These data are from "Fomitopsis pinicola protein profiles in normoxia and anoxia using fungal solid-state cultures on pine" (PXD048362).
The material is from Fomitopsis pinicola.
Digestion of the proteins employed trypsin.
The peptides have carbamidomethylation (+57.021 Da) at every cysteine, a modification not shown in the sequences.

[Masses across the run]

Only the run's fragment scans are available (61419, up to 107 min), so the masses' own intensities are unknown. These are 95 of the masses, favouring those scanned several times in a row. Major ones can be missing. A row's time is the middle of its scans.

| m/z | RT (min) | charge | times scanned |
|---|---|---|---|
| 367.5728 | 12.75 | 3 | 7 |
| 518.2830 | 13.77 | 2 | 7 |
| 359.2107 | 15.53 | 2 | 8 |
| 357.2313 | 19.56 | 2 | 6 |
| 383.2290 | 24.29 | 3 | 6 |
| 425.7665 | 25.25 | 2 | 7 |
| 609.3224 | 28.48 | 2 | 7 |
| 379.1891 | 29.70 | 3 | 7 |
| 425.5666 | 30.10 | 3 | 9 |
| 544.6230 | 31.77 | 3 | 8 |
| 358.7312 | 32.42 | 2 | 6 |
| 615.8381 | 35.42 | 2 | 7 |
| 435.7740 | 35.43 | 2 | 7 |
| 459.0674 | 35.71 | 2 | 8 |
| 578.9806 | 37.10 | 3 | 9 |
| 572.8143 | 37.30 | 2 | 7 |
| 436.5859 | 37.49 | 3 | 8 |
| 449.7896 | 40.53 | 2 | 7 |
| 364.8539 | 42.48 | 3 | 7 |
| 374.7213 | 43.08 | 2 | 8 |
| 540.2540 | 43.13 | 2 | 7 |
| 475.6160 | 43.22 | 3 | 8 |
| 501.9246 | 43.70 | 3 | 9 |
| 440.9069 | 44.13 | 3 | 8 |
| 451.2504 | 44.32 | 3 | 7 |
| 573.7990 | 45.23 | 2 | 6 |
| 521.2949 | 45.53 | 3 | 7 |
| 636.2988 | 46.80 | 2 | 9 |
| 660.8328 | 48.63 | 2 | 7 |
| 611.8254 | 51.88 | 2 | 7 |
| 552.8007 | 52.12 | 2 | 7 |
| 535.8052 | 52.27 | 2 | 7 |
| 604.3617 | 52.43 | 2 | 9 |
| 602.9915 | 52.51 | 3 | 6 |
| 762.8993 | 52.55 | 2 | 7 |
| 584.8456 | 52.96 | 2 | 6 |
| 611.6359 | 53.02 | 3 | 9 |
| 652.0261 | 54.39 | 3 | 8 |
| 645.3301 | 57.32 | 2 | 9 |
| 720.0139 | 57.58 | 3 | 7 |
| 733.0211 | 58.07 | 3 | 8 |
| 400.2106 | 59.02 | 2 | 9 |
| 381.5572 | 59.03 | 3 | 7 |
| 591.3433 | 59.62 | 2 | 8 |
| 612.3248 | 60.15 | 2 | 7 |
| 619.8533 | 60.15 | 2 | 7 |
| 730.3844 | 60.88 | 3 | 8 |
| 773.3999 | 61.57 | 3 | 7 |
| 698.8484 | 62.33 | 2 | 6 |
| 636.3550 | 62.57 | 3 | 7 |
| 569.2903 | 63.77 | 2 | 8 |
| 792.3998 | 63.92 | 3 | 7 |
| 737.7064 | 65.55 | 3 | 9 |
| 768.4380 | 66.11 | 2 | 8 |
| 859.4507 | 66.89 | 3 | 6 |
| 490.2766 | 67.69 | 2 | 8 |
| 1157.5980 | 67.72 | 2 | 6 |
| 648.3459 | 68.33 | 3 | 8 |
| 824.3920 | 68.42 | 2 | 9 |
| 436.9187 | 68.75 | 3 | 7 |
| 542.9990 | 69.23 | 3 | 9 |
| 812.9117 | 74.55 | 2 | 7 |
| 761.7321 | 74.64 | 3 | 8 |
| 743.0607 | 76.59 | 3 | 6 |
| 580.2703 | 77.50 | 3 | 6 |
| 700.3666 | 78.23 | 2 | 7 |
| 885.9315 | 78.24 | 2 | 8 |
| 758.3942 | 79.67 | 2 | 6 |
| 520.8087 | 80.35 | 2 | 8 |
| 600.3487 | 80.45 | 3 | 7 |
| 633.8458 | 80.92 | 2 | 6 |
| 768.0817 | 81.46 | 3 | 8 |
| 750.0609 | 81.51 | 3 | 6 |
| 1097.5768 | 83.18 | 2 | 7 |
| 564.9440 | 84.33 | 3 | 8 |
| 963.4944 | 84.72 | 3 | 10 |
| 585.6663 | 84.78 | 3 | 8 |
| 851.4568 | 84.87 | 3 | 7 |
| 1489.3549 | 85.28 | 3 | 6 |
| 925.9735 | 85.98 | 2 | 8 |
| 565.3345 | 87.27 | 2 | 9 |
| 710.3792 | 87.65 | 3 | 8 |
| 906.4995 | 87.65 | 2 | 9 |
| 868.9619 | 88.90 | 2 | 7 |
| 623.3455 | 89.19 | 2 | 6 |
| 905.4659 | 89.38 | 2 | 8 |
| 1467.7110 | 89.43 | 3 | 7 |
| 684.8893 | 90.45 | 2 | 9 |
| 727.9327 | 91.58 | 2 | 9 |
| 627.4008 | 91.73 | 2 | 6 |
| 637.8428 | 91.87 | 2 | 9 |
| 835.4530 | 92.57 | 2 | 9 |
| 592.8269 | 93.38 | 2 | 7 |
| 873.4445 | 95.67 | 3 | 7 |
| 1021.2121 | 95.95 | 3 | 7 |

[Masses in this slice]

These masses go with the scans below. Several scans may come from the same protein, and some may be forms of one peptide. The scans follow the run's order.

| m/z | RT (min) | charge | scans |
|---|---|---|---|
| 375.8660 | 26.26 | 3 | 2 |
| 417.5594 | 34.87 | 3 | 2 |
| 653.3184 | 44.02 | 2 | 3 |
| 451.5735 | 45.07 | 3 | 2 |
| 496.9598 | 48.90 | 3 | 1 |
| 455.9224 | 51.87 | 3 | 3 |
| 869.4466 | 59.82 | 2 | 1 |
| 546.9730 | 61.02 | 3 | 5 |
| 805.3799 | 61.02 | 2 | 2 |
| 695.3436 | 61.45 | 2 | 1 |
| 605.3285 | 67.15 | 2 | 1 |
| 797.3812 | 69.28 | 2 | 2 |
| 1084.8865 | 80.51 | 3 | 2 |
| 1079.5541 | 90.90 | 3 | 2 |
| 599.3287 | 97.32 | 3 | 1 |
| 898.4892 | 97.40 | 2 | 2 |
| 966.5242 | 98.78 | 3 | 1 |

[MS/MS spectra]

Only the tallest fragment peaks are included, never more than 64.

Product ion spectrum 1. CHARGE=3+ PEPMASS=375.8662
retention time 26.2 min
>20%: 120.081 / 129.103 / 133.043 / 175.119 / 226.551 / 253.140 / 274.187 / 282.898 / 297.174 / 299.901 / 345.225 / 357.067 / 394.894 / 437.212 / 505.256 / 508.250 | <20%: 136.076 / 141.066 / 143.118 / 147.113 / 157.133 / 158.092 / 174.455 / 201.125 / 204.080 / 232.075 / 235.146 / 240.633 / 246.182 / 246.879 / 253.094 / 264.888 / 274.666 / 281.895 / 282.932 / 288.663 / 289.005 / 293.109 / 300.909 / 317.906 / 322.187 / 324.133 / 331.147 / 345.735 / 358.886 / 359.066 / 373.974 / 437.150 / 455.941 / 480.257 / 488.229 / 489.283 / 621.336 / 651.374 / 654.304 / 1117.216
Identified fragments: 175.119 (y1), 274.187 (y2), 345.225 (y3), 505.256 (y4), 322.187 (b3), 437.212 (b4), 508.250 (b5), 621.336 (b6), 158.092 (y1-17), 488.229 (y4-17), 157.133 (a2), 480.257 (a5), 324.133 (int(HDA)), 133.043 (C(cam) immonium)
Assignment: ALHDALCAVR 99%
Protein: T-complex protein 1 subunit epsilon (FOMPIDRAFT_1120404, S8FIX6, Fomitopsis schrenkii)

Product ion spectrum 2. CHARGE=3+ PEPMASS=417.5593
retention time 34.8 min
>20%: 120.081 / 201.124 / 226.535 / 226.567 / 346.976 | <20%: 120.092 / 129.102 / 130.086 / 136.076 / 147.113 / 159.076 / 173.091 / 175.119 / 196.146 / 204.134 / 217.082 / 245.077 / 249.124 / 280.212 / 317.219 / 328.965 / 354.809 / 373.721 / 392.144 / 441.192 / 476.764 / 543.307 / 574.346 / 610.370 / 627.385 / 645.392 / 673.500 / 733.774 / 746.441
Identified fragments: 147.113 (y1), 204.134 (y2), 317.219 (y3), 645.392 (y6), 746.441 (y7), 373.721 (y7^2+), 392.144 (b3), 129.102 (y1-18), 130.086 (y1-17), 627.385 (y6-18), 249.124 (a2), 173.091 (int(TA)), 217.082 (int(ED-28)), 245.077 (int(ED)), 120.081 (F immonium)
Assignment: FEDLTAEKLGK 99%
Protein: T-complex protein 1 subunit epsilon (FOMPIDRAFT_1120404, S8FIX6, Fomitopsis schrenkii)

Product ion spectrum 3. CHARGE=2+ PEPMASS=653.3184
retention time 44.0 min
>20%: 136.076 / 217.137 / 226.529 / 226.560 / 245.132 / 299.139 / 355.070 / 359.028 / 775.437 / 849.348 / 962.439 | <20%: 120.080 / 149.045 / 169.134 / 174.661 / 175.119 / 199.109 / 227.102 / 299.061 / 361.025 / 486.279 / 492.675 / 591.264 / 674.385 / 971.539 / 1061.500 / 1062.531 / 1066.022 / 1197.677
Identified fragments: 175.119 (y1), 591.264 (y5), 849.348 (y7), 962.439 (y8), 1061.500 (y9), 245.132 (b2), 217.137 (a2)
Assignment: MLVIEECANAR 99%
Protein: T-complex protein 1 subunit epsilon (FOMPIDRAFT_1120404, S8FIX6, Fomitopsis schrenkii)

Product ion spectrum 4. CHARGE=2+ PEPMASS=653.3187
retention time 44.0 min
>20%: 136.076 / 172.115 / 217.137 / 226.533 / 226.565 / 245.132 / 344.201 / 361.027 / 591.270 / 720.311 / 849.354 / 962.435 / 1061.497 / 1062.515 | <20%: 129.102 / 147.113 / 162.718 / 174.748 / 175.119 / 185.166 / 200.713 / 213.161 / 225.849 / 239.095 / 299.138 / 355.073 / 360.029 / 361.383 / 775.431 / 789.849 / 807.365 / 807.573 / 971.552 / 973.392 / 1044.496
Same precursor as scan 3 and at about the same time. Shared peaks include scan 3's b2, y1, y5, y7, y8 and y9.
Identified fragments: 175.119 (y1), 591.270 (y5), 720.311 (y6), 849.354 (y7), 962.435 (y8), 1061.497 (y9), 245.132 (b2), 344.201 (b3), 217.137 (a2), 185.166 (int(LV-28)), 213.161 (int(LV))
Assignment: MLVIEECANAR 99%
Protein: T-complex protein 1 subunit epsilon (FOMPIDRAFT_1120404, S8FIX6, Fomitopsis schrenkii)

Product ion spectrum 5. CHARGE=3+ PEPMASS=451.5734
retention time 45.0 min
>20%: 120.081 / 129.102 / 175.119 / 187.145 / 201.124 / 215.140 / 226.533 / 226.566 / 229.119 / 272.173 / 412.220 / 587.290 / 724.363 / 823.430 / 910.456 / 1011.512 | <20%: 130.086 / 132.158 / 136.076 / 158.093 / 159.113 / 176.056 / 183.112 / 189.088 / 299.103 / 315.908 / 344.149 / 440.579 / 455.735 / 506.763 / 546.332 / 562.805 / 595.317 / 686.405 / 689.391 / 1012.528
Identified fragments: 175.119 (y1), 595.317 (y4), 724.363 (y5), 823.430 (y6), 412.220 (y6^2+), 910.456 (y7), 455.735 (y7^2+), 1011.512 (y8), 562.805 (y9^2+), 229.119 (b2), 158.093 (y1-17), 201.124 (a2), 136.076 (Y immonium)
Assignment: LDITSVEEYKR 99%
Protein: T-complex protein 1 subunit epsilon (FOMPIDRAFT_1120404, S8FIX6, Fomitopsis schrenkii)

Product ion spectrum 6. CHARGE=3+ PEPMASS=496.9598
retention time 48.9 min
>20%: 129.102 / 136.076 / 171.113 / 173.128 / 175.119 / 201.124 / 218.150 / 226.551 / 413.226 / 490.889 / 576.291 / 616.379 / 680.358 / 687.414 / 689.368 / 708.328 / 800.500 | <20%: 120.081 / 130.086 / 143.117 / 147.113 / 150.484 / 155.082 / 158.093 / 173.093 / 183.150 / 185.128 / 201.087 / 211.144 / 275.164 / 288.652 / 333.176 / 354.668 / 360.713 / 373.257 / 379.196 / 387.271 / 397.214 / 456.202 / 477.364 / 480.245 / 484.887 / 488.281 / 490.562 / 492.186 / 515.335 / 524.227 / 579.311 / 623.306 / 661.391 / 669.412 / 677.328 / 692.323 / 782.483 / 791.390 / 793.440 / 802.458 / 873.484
Identified fragments: 175.119 (y1), 387.271 (y3), 515.335 (y4), 616.379 (y5), 687.414 (y6), 800.500 (y7), 413.226 (b3), 576.291 (b4), 288.652 (b4^2+), 689.368 (b5), 802.458 (b6), 873.484 (b7), 158.093 (y1-17), 669.412 (y6-18), 782.483 (y7-18), 136.076 (Y immonium)
Assignment: RQQYLLATQLVR 99%
Protein: T-complex protein 1 subunit epsilon (FOMPIDRAFT_1120404, S8FIX6, Fomitopsis schrenkii)
Likely also present: EALTVFDAK [z=2] - 147.113 (y1), 201.087 (b2), 218.150 (y2), 333.176 (y3), 480.245 (y4), 579.311 (y5), 680.358 (y6)

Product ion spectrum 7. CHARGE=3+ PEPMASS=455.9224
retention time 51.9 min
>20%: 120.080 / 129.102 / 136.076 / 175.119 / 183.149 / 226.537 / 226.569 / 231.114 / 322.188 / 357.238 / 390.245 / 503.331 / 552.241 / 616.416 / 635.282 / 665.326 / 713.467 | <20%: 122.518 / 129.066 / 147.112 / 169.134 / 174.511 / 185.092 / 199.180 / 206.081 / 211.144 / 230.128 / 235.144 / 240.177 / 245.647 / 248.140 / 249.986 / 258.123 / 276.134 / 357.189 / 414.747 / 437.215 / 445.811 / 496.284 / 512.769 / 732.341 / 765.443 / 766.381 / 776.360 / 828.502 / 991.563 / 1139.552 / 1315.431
Identified fragments: 175.119 (y1), 390.245 (y3), 503.331 (y4), 616.416 (y5), 713.467 (y6), 357.238 (y6^2+), 828.502 (y7), 414.747 (y7^2+), 991.563 (y8), 496.284 (y8^2+), 276.134 (b2), 258.123 (b2-18), 357.189 (b3-18), 635.282 (b5-18), 732.341 (b6-18), 248.140 (a2), 183.149 (int(PL-28)), 211.144 (int(PL)), 120.080 (F immonium), 136.076 (Y immonium)
Assignment: QFVYDPLISKR 99%
Protein: T-complex protein 1 subunit epsilon (FOMPIDRAFT_1120404, S8FIX6, Fomitopsis schrenkii)

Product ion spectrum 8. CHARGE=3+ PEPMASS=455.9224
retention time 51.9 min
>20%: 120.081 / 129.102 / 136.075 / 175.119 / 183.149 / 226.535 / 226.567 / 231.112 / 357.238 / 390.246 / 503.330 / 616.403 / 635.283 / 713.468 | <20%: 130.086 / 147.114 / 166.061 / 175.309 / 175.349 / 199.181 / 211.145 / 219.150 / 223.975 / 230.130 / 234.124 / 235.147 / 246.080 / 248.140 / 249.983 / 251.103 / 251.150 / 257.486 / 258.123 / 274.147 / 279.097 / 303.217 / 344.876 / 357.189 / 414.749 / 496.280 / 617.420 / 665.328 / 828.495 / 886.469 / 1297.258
Same precursor as scan 7 and at about the same time. The peaks in common include that scan's y1, y3, y4, y6, y6^2+, y7, y7^2+ and y8^2+.
Identified fragments: 175.119 (y1), 303.217 (y2), 390.246 (y3), 503.330 (y4), 713.468 (y6), 357.238 (y6^2+), 828.495 (y7), 414.749 (y7^2+), 496.280 (y8^2+), 258.123 (b2-18), 357.189 (b3-18), 635.283 (b5-18), 248.140 (a2), 183.149 (int(PL-28)), 211.145 (int(PL)), 251.103 (int(YD-28)), 279.097 (int(YD)), 120.081 (F immonium), 136.075 (Y immonium)
Assignment: QFVYDPLISKR 99%
Protein: T-complex protein 1 subunit epsilon (FOMPIDRAFT_1120404, S8FIX6, Fomitopsis schrenkii)

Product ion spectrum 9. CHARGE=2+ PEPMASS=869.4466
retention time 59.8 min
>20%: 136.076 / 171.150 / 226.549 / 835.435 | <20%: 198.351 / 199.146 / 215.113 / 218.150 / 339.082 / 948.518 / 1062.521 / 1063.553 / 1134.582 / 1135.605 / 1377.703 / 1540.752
Identified fragments: 218.150 (y2), 835.435 (y8), 948.518 (y9), 1063.553 (y10), 1134.582 (y11), 199.146 (b2), 171.150 (a2), 136.076 (Y immonium)
Assignment: VVYGGGAADISCSLAVAK 90%
Protein: T-complex protein 1 subunit epsilon (FOMPIDRAFT_1120404, S8FIX6, Fomitopsis schrenkii)

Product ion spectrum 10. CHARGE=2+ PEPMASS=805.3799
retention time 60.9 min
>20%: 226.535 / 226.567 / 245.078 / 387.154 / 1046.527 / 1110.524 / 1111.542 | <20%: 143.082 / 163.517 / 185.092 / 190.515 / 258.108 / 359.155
Identified fragments: 1110.524 (y9), 143.082 (b2), 258.108 (b3), 387.154 (b4), 1046.527 (y9-64), 359.155 (a4)
Assignment: AADEIPSIEQYAM(+15.99)R 90%
Protein: T-complex protein 1 subunit epsilon (FOMPIDRAFT_1120404, S8FIX6, Fomitopsis schrenkii)

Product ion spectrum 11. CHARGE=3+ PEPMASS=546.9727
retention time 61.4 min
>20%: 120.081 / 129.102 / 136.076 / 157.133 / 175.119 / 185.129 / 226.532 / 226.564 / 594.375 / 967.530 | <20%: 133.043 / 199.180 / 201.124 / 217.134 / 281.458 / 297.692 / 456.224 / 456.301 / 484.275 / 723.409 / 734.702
Identified fragments: 594.375 (y5), 297.692 (y5^2+), 723.409 (y6), 967.530 (y8), 484.275 (y8^2+), 185.129 (b2), 129.102 (y1-18), 157.133 (a2), 120.081 (F immonium), 133.043 (C(cam) immonium)
Assignment: LAILTCPFEPPRPK 45%; alternatively IAILTCPFEPPRPK 45%
The I/L forms fit the peaks equally well.
Protein: T-complex protein 1 subunit epsilon (FOMPIDRAFT_1120404, S8FIX6, Fomitopsis schrenkii)

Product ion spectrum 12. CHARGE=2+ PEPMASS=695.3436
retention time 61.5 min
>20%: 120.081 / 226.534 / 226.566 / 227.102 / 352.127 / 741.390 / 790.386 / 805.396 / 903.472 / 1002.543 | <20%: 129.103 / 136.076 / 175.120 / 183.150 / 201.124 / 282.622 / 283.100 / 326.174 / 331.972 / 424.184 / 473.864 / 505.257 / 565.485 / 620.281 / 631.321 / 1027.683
Identified fragments: 175.120 (y1), 505.257 (y4), 620.281 (y5), 790.386 (y7), 903.472 (y8), 1002.543 (y9), 283.100 (b3-18)
Assignment: EGNSVLGIDCLGR 99%
Protein: T-complex protein 1 subunit epsilon (FOMPIDRAFT_1120404, S8FIX6, Fomitopsis schrenkii)

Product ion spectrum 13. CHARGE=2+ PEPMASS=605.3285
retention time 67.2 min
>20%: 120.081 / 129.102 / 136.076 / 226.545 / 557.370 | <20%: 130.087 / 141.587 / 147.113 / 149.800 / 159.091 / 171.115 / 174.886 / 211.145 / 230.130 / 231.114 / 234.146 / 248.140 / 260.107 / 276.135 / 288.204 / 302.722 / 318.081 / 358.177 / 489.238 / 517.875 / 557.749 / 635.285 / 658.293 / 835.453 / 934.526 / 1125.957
Compared with scan 7, the neutral mass is about 156.10 Da lighter. The peaks in common include that scan's b2. Shifted by that mass: that scan's y3 to 234.146 (y2 here), y6 to 557.370 (y5 here), y8 to 835.453 (y7 here).
Identified fragments: 147.113 (y1), 234.146 (y2), 557.370 (y5), 835.453 (y7), 934.526 (y8), 276.135 (b2), 129.102 (y1-18), 130.087 (y1-17), 358.177 (b3-17), 635.285 (b5-18), 248.140 (a2), 211.145 (int(PL)), 489.238 (int(YDPL)), 120.081 (F immonium), 136.076 (Y immonium)
Assignment: QFVYDPLISK 99%
Protein: T-complex protein 1 subunit epsilon (FOMPIDRAFT_1120404, S8FIX6, Fomitopsis schrenkii)

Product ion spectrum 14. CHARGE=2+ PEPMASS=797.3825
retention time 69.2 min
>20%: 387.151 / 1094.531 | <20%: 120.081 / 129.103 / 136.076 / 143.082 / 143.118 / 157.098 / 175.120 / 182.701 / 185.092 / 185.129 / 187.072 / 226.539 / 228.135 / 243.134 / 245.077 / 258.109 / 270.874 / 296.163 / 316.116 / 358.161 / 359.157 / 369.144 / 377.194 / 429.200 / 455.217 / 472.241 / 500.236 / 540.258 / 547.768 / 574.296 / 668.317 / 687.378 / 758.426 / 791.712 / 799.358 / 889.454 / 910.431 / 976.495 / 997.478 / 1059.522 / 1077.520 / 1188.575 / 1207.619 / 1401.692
Compared with scan 10, this peptide measures about 15.99 Da lighter. Recurring here: that scan's b2, b3 and b4. Moved by the same mass: that scan's y9 to 1094.531.
Identified fragments: 175.120 (y1), 377.194 (y3), 540.258 (y4), 668.317 (y5), 997.478 (y8), 1094.531 (y9), 547.768 (y9^2+), 1207.619 (y10), 143.082 (b2), 258.109 (b3), 387.151 (b4), 500.236 (b5), 369.144 (b4-18), 359.157 (a4), 472.241 (a5), 157.098 (int(PS-28)), 185.092 (int(PS)), 187.072 (int(AD)), 243.134 (int(EI)), 245.077 (int(DE)), 316.116 (int(ADE)), 358.161 (int(DEI)), 429.200 (int(ADEI)), 455.217 (int(DEIP)), 136.076 (Y immonium)
Assignment: AADEIPSIEQYAMR 99%
Protein: T-complex protein 1 subunit epsilon (FOMPIDRAFT_1120404, S8FIX6, Fomitopsis schrenkii)

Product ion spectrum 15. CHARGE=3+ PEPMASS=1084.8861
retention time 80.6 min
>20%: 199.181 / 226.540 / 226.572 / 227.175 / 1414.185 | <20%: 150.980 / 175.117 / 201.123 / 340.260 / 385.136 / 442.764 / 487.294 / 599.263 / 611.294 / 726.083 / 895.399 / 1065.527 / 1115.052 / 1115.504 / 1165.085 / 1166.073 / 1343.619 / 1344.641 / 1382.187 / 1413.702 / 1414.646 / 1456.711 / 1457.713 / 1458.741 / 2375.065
Identified fragments: 175.117 (y1), 487.294 (y4), 1343.619 (y11), 1456.711 (y12), 1165.085 (y21^2+), 1413.702 (y26^2+), 227.175 (b2), 340.260 (b3), 199.181 (a2), 385.136 (int(PDGD)), 599.263 (int(PDGDIT)), 1457.713 (y12 isotope)
Assignment: ILISPDGDITVTNDGATILSQM(+15.99)EVEHQIAR 90%
Protein: T-complex protein 1 subunit epsilon (FOMPIDRAFT_1120404, S8FIX6, Fomitopsis schrenkii)

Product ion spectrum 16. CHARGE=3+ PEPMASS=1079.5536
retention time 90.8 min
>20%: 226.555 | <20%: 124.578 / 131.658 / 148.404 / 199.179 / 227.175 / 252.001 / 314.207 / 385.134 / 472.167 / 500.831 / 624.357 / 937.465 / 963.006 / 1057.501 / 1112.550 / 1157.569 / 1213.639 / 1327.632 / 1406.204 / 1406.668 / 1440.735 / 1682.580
Relative to scan 15, the neutral mass is about 16.00 Da lighter. The peaks in common include scan 15's b2. Shifted by that mass: scan 15's y11 to 1327.632, y12 to 1440.735.
Identified fragments: 624.357 (y5), 1112.550 (y9), 1327.632 (y11), 1440.735 (y12), 1213.639 (y22^2+), 227.175 (b2), 199.179 (a2), 314.207 (int(LIS)), 385.134 (int(PDGD))
Assignment: ILISPDGDITVTNDGATILSQMEVEHQIAR 60%; alternatively something else 40%
Protein: T-complex protein 1 subunit epsilon (FOMPIDRAFT_1120404, S8FIX6, Fomitopsis schrenkii), if the peptide is right

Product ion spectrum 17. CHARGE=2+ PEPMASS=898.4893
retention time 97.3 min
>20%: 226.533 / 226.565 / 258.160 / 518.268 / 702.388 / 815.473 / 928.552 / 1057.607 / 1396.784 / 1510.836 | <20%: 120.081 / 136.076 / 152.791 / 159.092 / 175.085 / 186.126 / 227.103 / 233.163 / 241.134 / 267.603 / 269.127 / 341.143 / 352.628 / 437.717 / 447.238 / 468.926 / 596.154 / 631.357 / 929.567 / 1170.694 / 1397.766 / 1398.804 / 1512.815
Identified fragments: 447.238 (y4), 518.268 (y5), 631.357 (y6), 702.388 (y7), 815.473 (y8), 928.552 (y9), 1057.607 (y10), 1170.694 (y11), 1396.784 (y13), 1510.836 (y15), 258.160 (a2), 227.103 (int(PE)), 159.092 (W immonium)
Assignment: WVGGPEIELIAIATNGR 99%
Protein: T-complex protein 1 subunit epsilon (FOMPIDRAFT_1120404, S8FIX6, Fomitopsis schrenkii)

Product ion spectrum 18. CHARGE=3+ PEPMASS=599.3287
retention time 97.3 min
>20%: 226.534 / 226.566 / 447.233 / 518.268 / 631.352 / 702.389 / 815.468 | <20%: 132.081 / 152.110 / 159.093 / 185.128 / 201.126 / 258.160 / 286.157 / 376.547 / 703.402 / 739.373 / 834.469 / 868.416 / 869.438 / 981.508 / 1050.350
Same neutral mass as scan 17, at another charge and at about the same time. Recurring here: scan 17's y4, y5, y6, y7 and y8.
Identified fragments: 447.233 (y4), 518.268 (y5), 631.352 (y6), 702.389 (y7), 815.468 (y8), 286.157 (b2), 739.373 (b7), 868.416 (b8), 981.508 (b9), 258.160 (a2), 185.128 (int(IA)), 159.093 (W immonium)
Assignment: WVGGPEIELIAIATNGR 99%
Protein: T-complex protein 1 subunit epsilon (FOMPIDRAFT_1120404, S8FIX6, Fomitopsis schrenkii)

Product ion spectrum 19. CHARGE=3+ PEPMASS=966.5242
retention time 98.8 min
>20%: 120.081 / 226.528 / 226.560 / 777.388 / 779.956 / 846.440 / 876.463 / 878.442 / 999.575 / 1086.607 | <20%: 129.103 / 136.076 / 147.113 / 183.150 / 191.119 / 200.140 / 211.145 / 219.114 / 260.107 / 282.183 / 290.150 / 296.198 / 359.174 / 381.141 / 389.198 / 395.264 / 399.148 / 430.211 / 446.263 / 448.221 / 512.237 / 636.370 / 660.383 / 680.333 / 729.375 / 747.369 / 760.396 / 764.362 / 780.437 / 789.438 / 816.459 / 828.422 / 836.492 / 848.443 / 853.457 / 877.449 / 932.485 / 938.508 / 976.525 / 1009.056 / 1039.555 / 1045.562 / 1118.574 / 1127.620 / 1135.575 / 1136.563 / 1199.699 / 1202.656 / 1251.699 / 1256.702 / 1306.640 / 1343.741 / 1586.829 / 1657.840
Identified fragments: 147.113 (y1), 446.263 (y4), 789.438 (y7), 999.575 (y9), 1086.607 (y10), 1199.699 (y11), 1256.702 (y12), 1343.741 (y13), 1586.829 (y15), 219.114 (b2), 290.150 (b3), 448.221 (b5), 747.369 (b8), 846.440 (b9), 1127.620 (b12), 129.103 (y1-18), 359.174 (b4-18), 430.211 (b5-18), 828.422 (b9-18), 191.119 (a2), 282.183 (int(PLA)), 395.264 (int(PLAL)), 120.081 (F immonium)
Assignment: AFASALDAVPLALAENSGLSPIETLAEVK 99%
Protein: T-complex protein 1 subunit epsilon (FOMPIDRAFT_1120404, S8FIX6, Fomitopsis schrenkii)

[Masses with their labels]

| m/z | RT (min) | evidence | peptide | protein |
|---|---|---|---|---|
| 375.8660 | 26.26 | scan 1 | ALHDALCAVR | T-complex protein 1 subunit epsilon (S8FIX6) |
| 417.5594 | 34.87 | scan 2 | FEDLTAEKLGK | T-complex protein 1 subunit epsilon (S8FIX6) |
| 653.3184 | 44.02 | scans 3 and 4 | MLVIEECANAR | T-complex protein 1 subunit epsilon (S8FIX6) |
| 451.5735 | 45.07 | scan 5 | LDITSVEEYKR | T-complex protein 1 subunit epsilon (S8FIX6) |
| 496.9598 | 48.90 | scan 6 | RQQYLLATQLVR | T-complex protein 1 subunit epsilon (S8FIX6) |
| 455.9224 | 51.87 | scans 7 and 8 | QFVYDPLISKR | T-complex protein 1 subunit epsilon (S8FIX6) |
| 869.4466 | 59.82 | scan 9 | VVYGGGAADISCSLAVAK | T-complex protein 1 subunit epsilon (S8FIX6) |
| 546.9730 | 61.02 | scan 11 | LAILTCPFEPPRPK (I or L uncertain) | T-complex protein 1 subunit epsilon (S8FIX6) |
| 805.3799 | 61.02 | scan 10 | AADEIPSIEQYAM(+15.99)R | T-complex protein 1 subunit epsilon (S8FIX6) |
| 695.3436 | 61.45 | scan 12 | EGNSVLGIDCLGR | T-complex protein 1 subunit epsilon (S8FIX6) |
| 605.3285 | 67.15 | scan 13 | QFVYDPLISK | T-complex protein 1 subunit epsilon (S8FIX6) |
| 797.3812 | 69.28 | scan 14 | AADEIPSIEQYAMR | T-complex protein 1 subunit epsilon (S8FIX6) |
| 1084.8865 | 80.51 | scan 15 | ILISPDGDITVTNDGATILSQM(+15.99)EVEHQIAR | T-complex protein 1 subunit epsilon (S8FIX6) |
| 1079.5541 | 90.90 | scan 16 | ILISPDGDITVTNDGATILSQMEVEHQIAR (uncertain) | T-complex protein 1 subunit epsilon (S8FIX6), if the peptide is right |
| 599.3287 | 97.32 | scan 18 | WVGGPEIELIAIATNGR | T-complex protein 1 subunit epsilon (S8FIX6) |
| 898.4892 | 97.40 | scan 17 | WVGGPEIELIAIATNGR | T-complex protein 1 subunit epsilon (S8FIX6) |
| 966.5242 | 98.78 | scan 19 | AFASALDAVPLALAENSGLSPIETLAEVK | T-complex protein 1 subunit epsilon (S8FIX6) |

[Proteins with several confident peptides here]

- Scans 1, 2, 3, 4, 5, 6, 7, 8, 9, 10, 11, 12, 13, 14, 15, 17, 18 and 19: 14 peptides of T-complex protein 1 subunit epsilon (FOMPIDRAFT_1120404, S8FIX6, Fomitopsis schrenkii). These scans cover residues 61-90, 249-262, 267-277, 325-341, 346-356, 372-382, 402-411, 419-479, 485-497 and 505-526 of its 542 residues. Scan 16 may belong here too.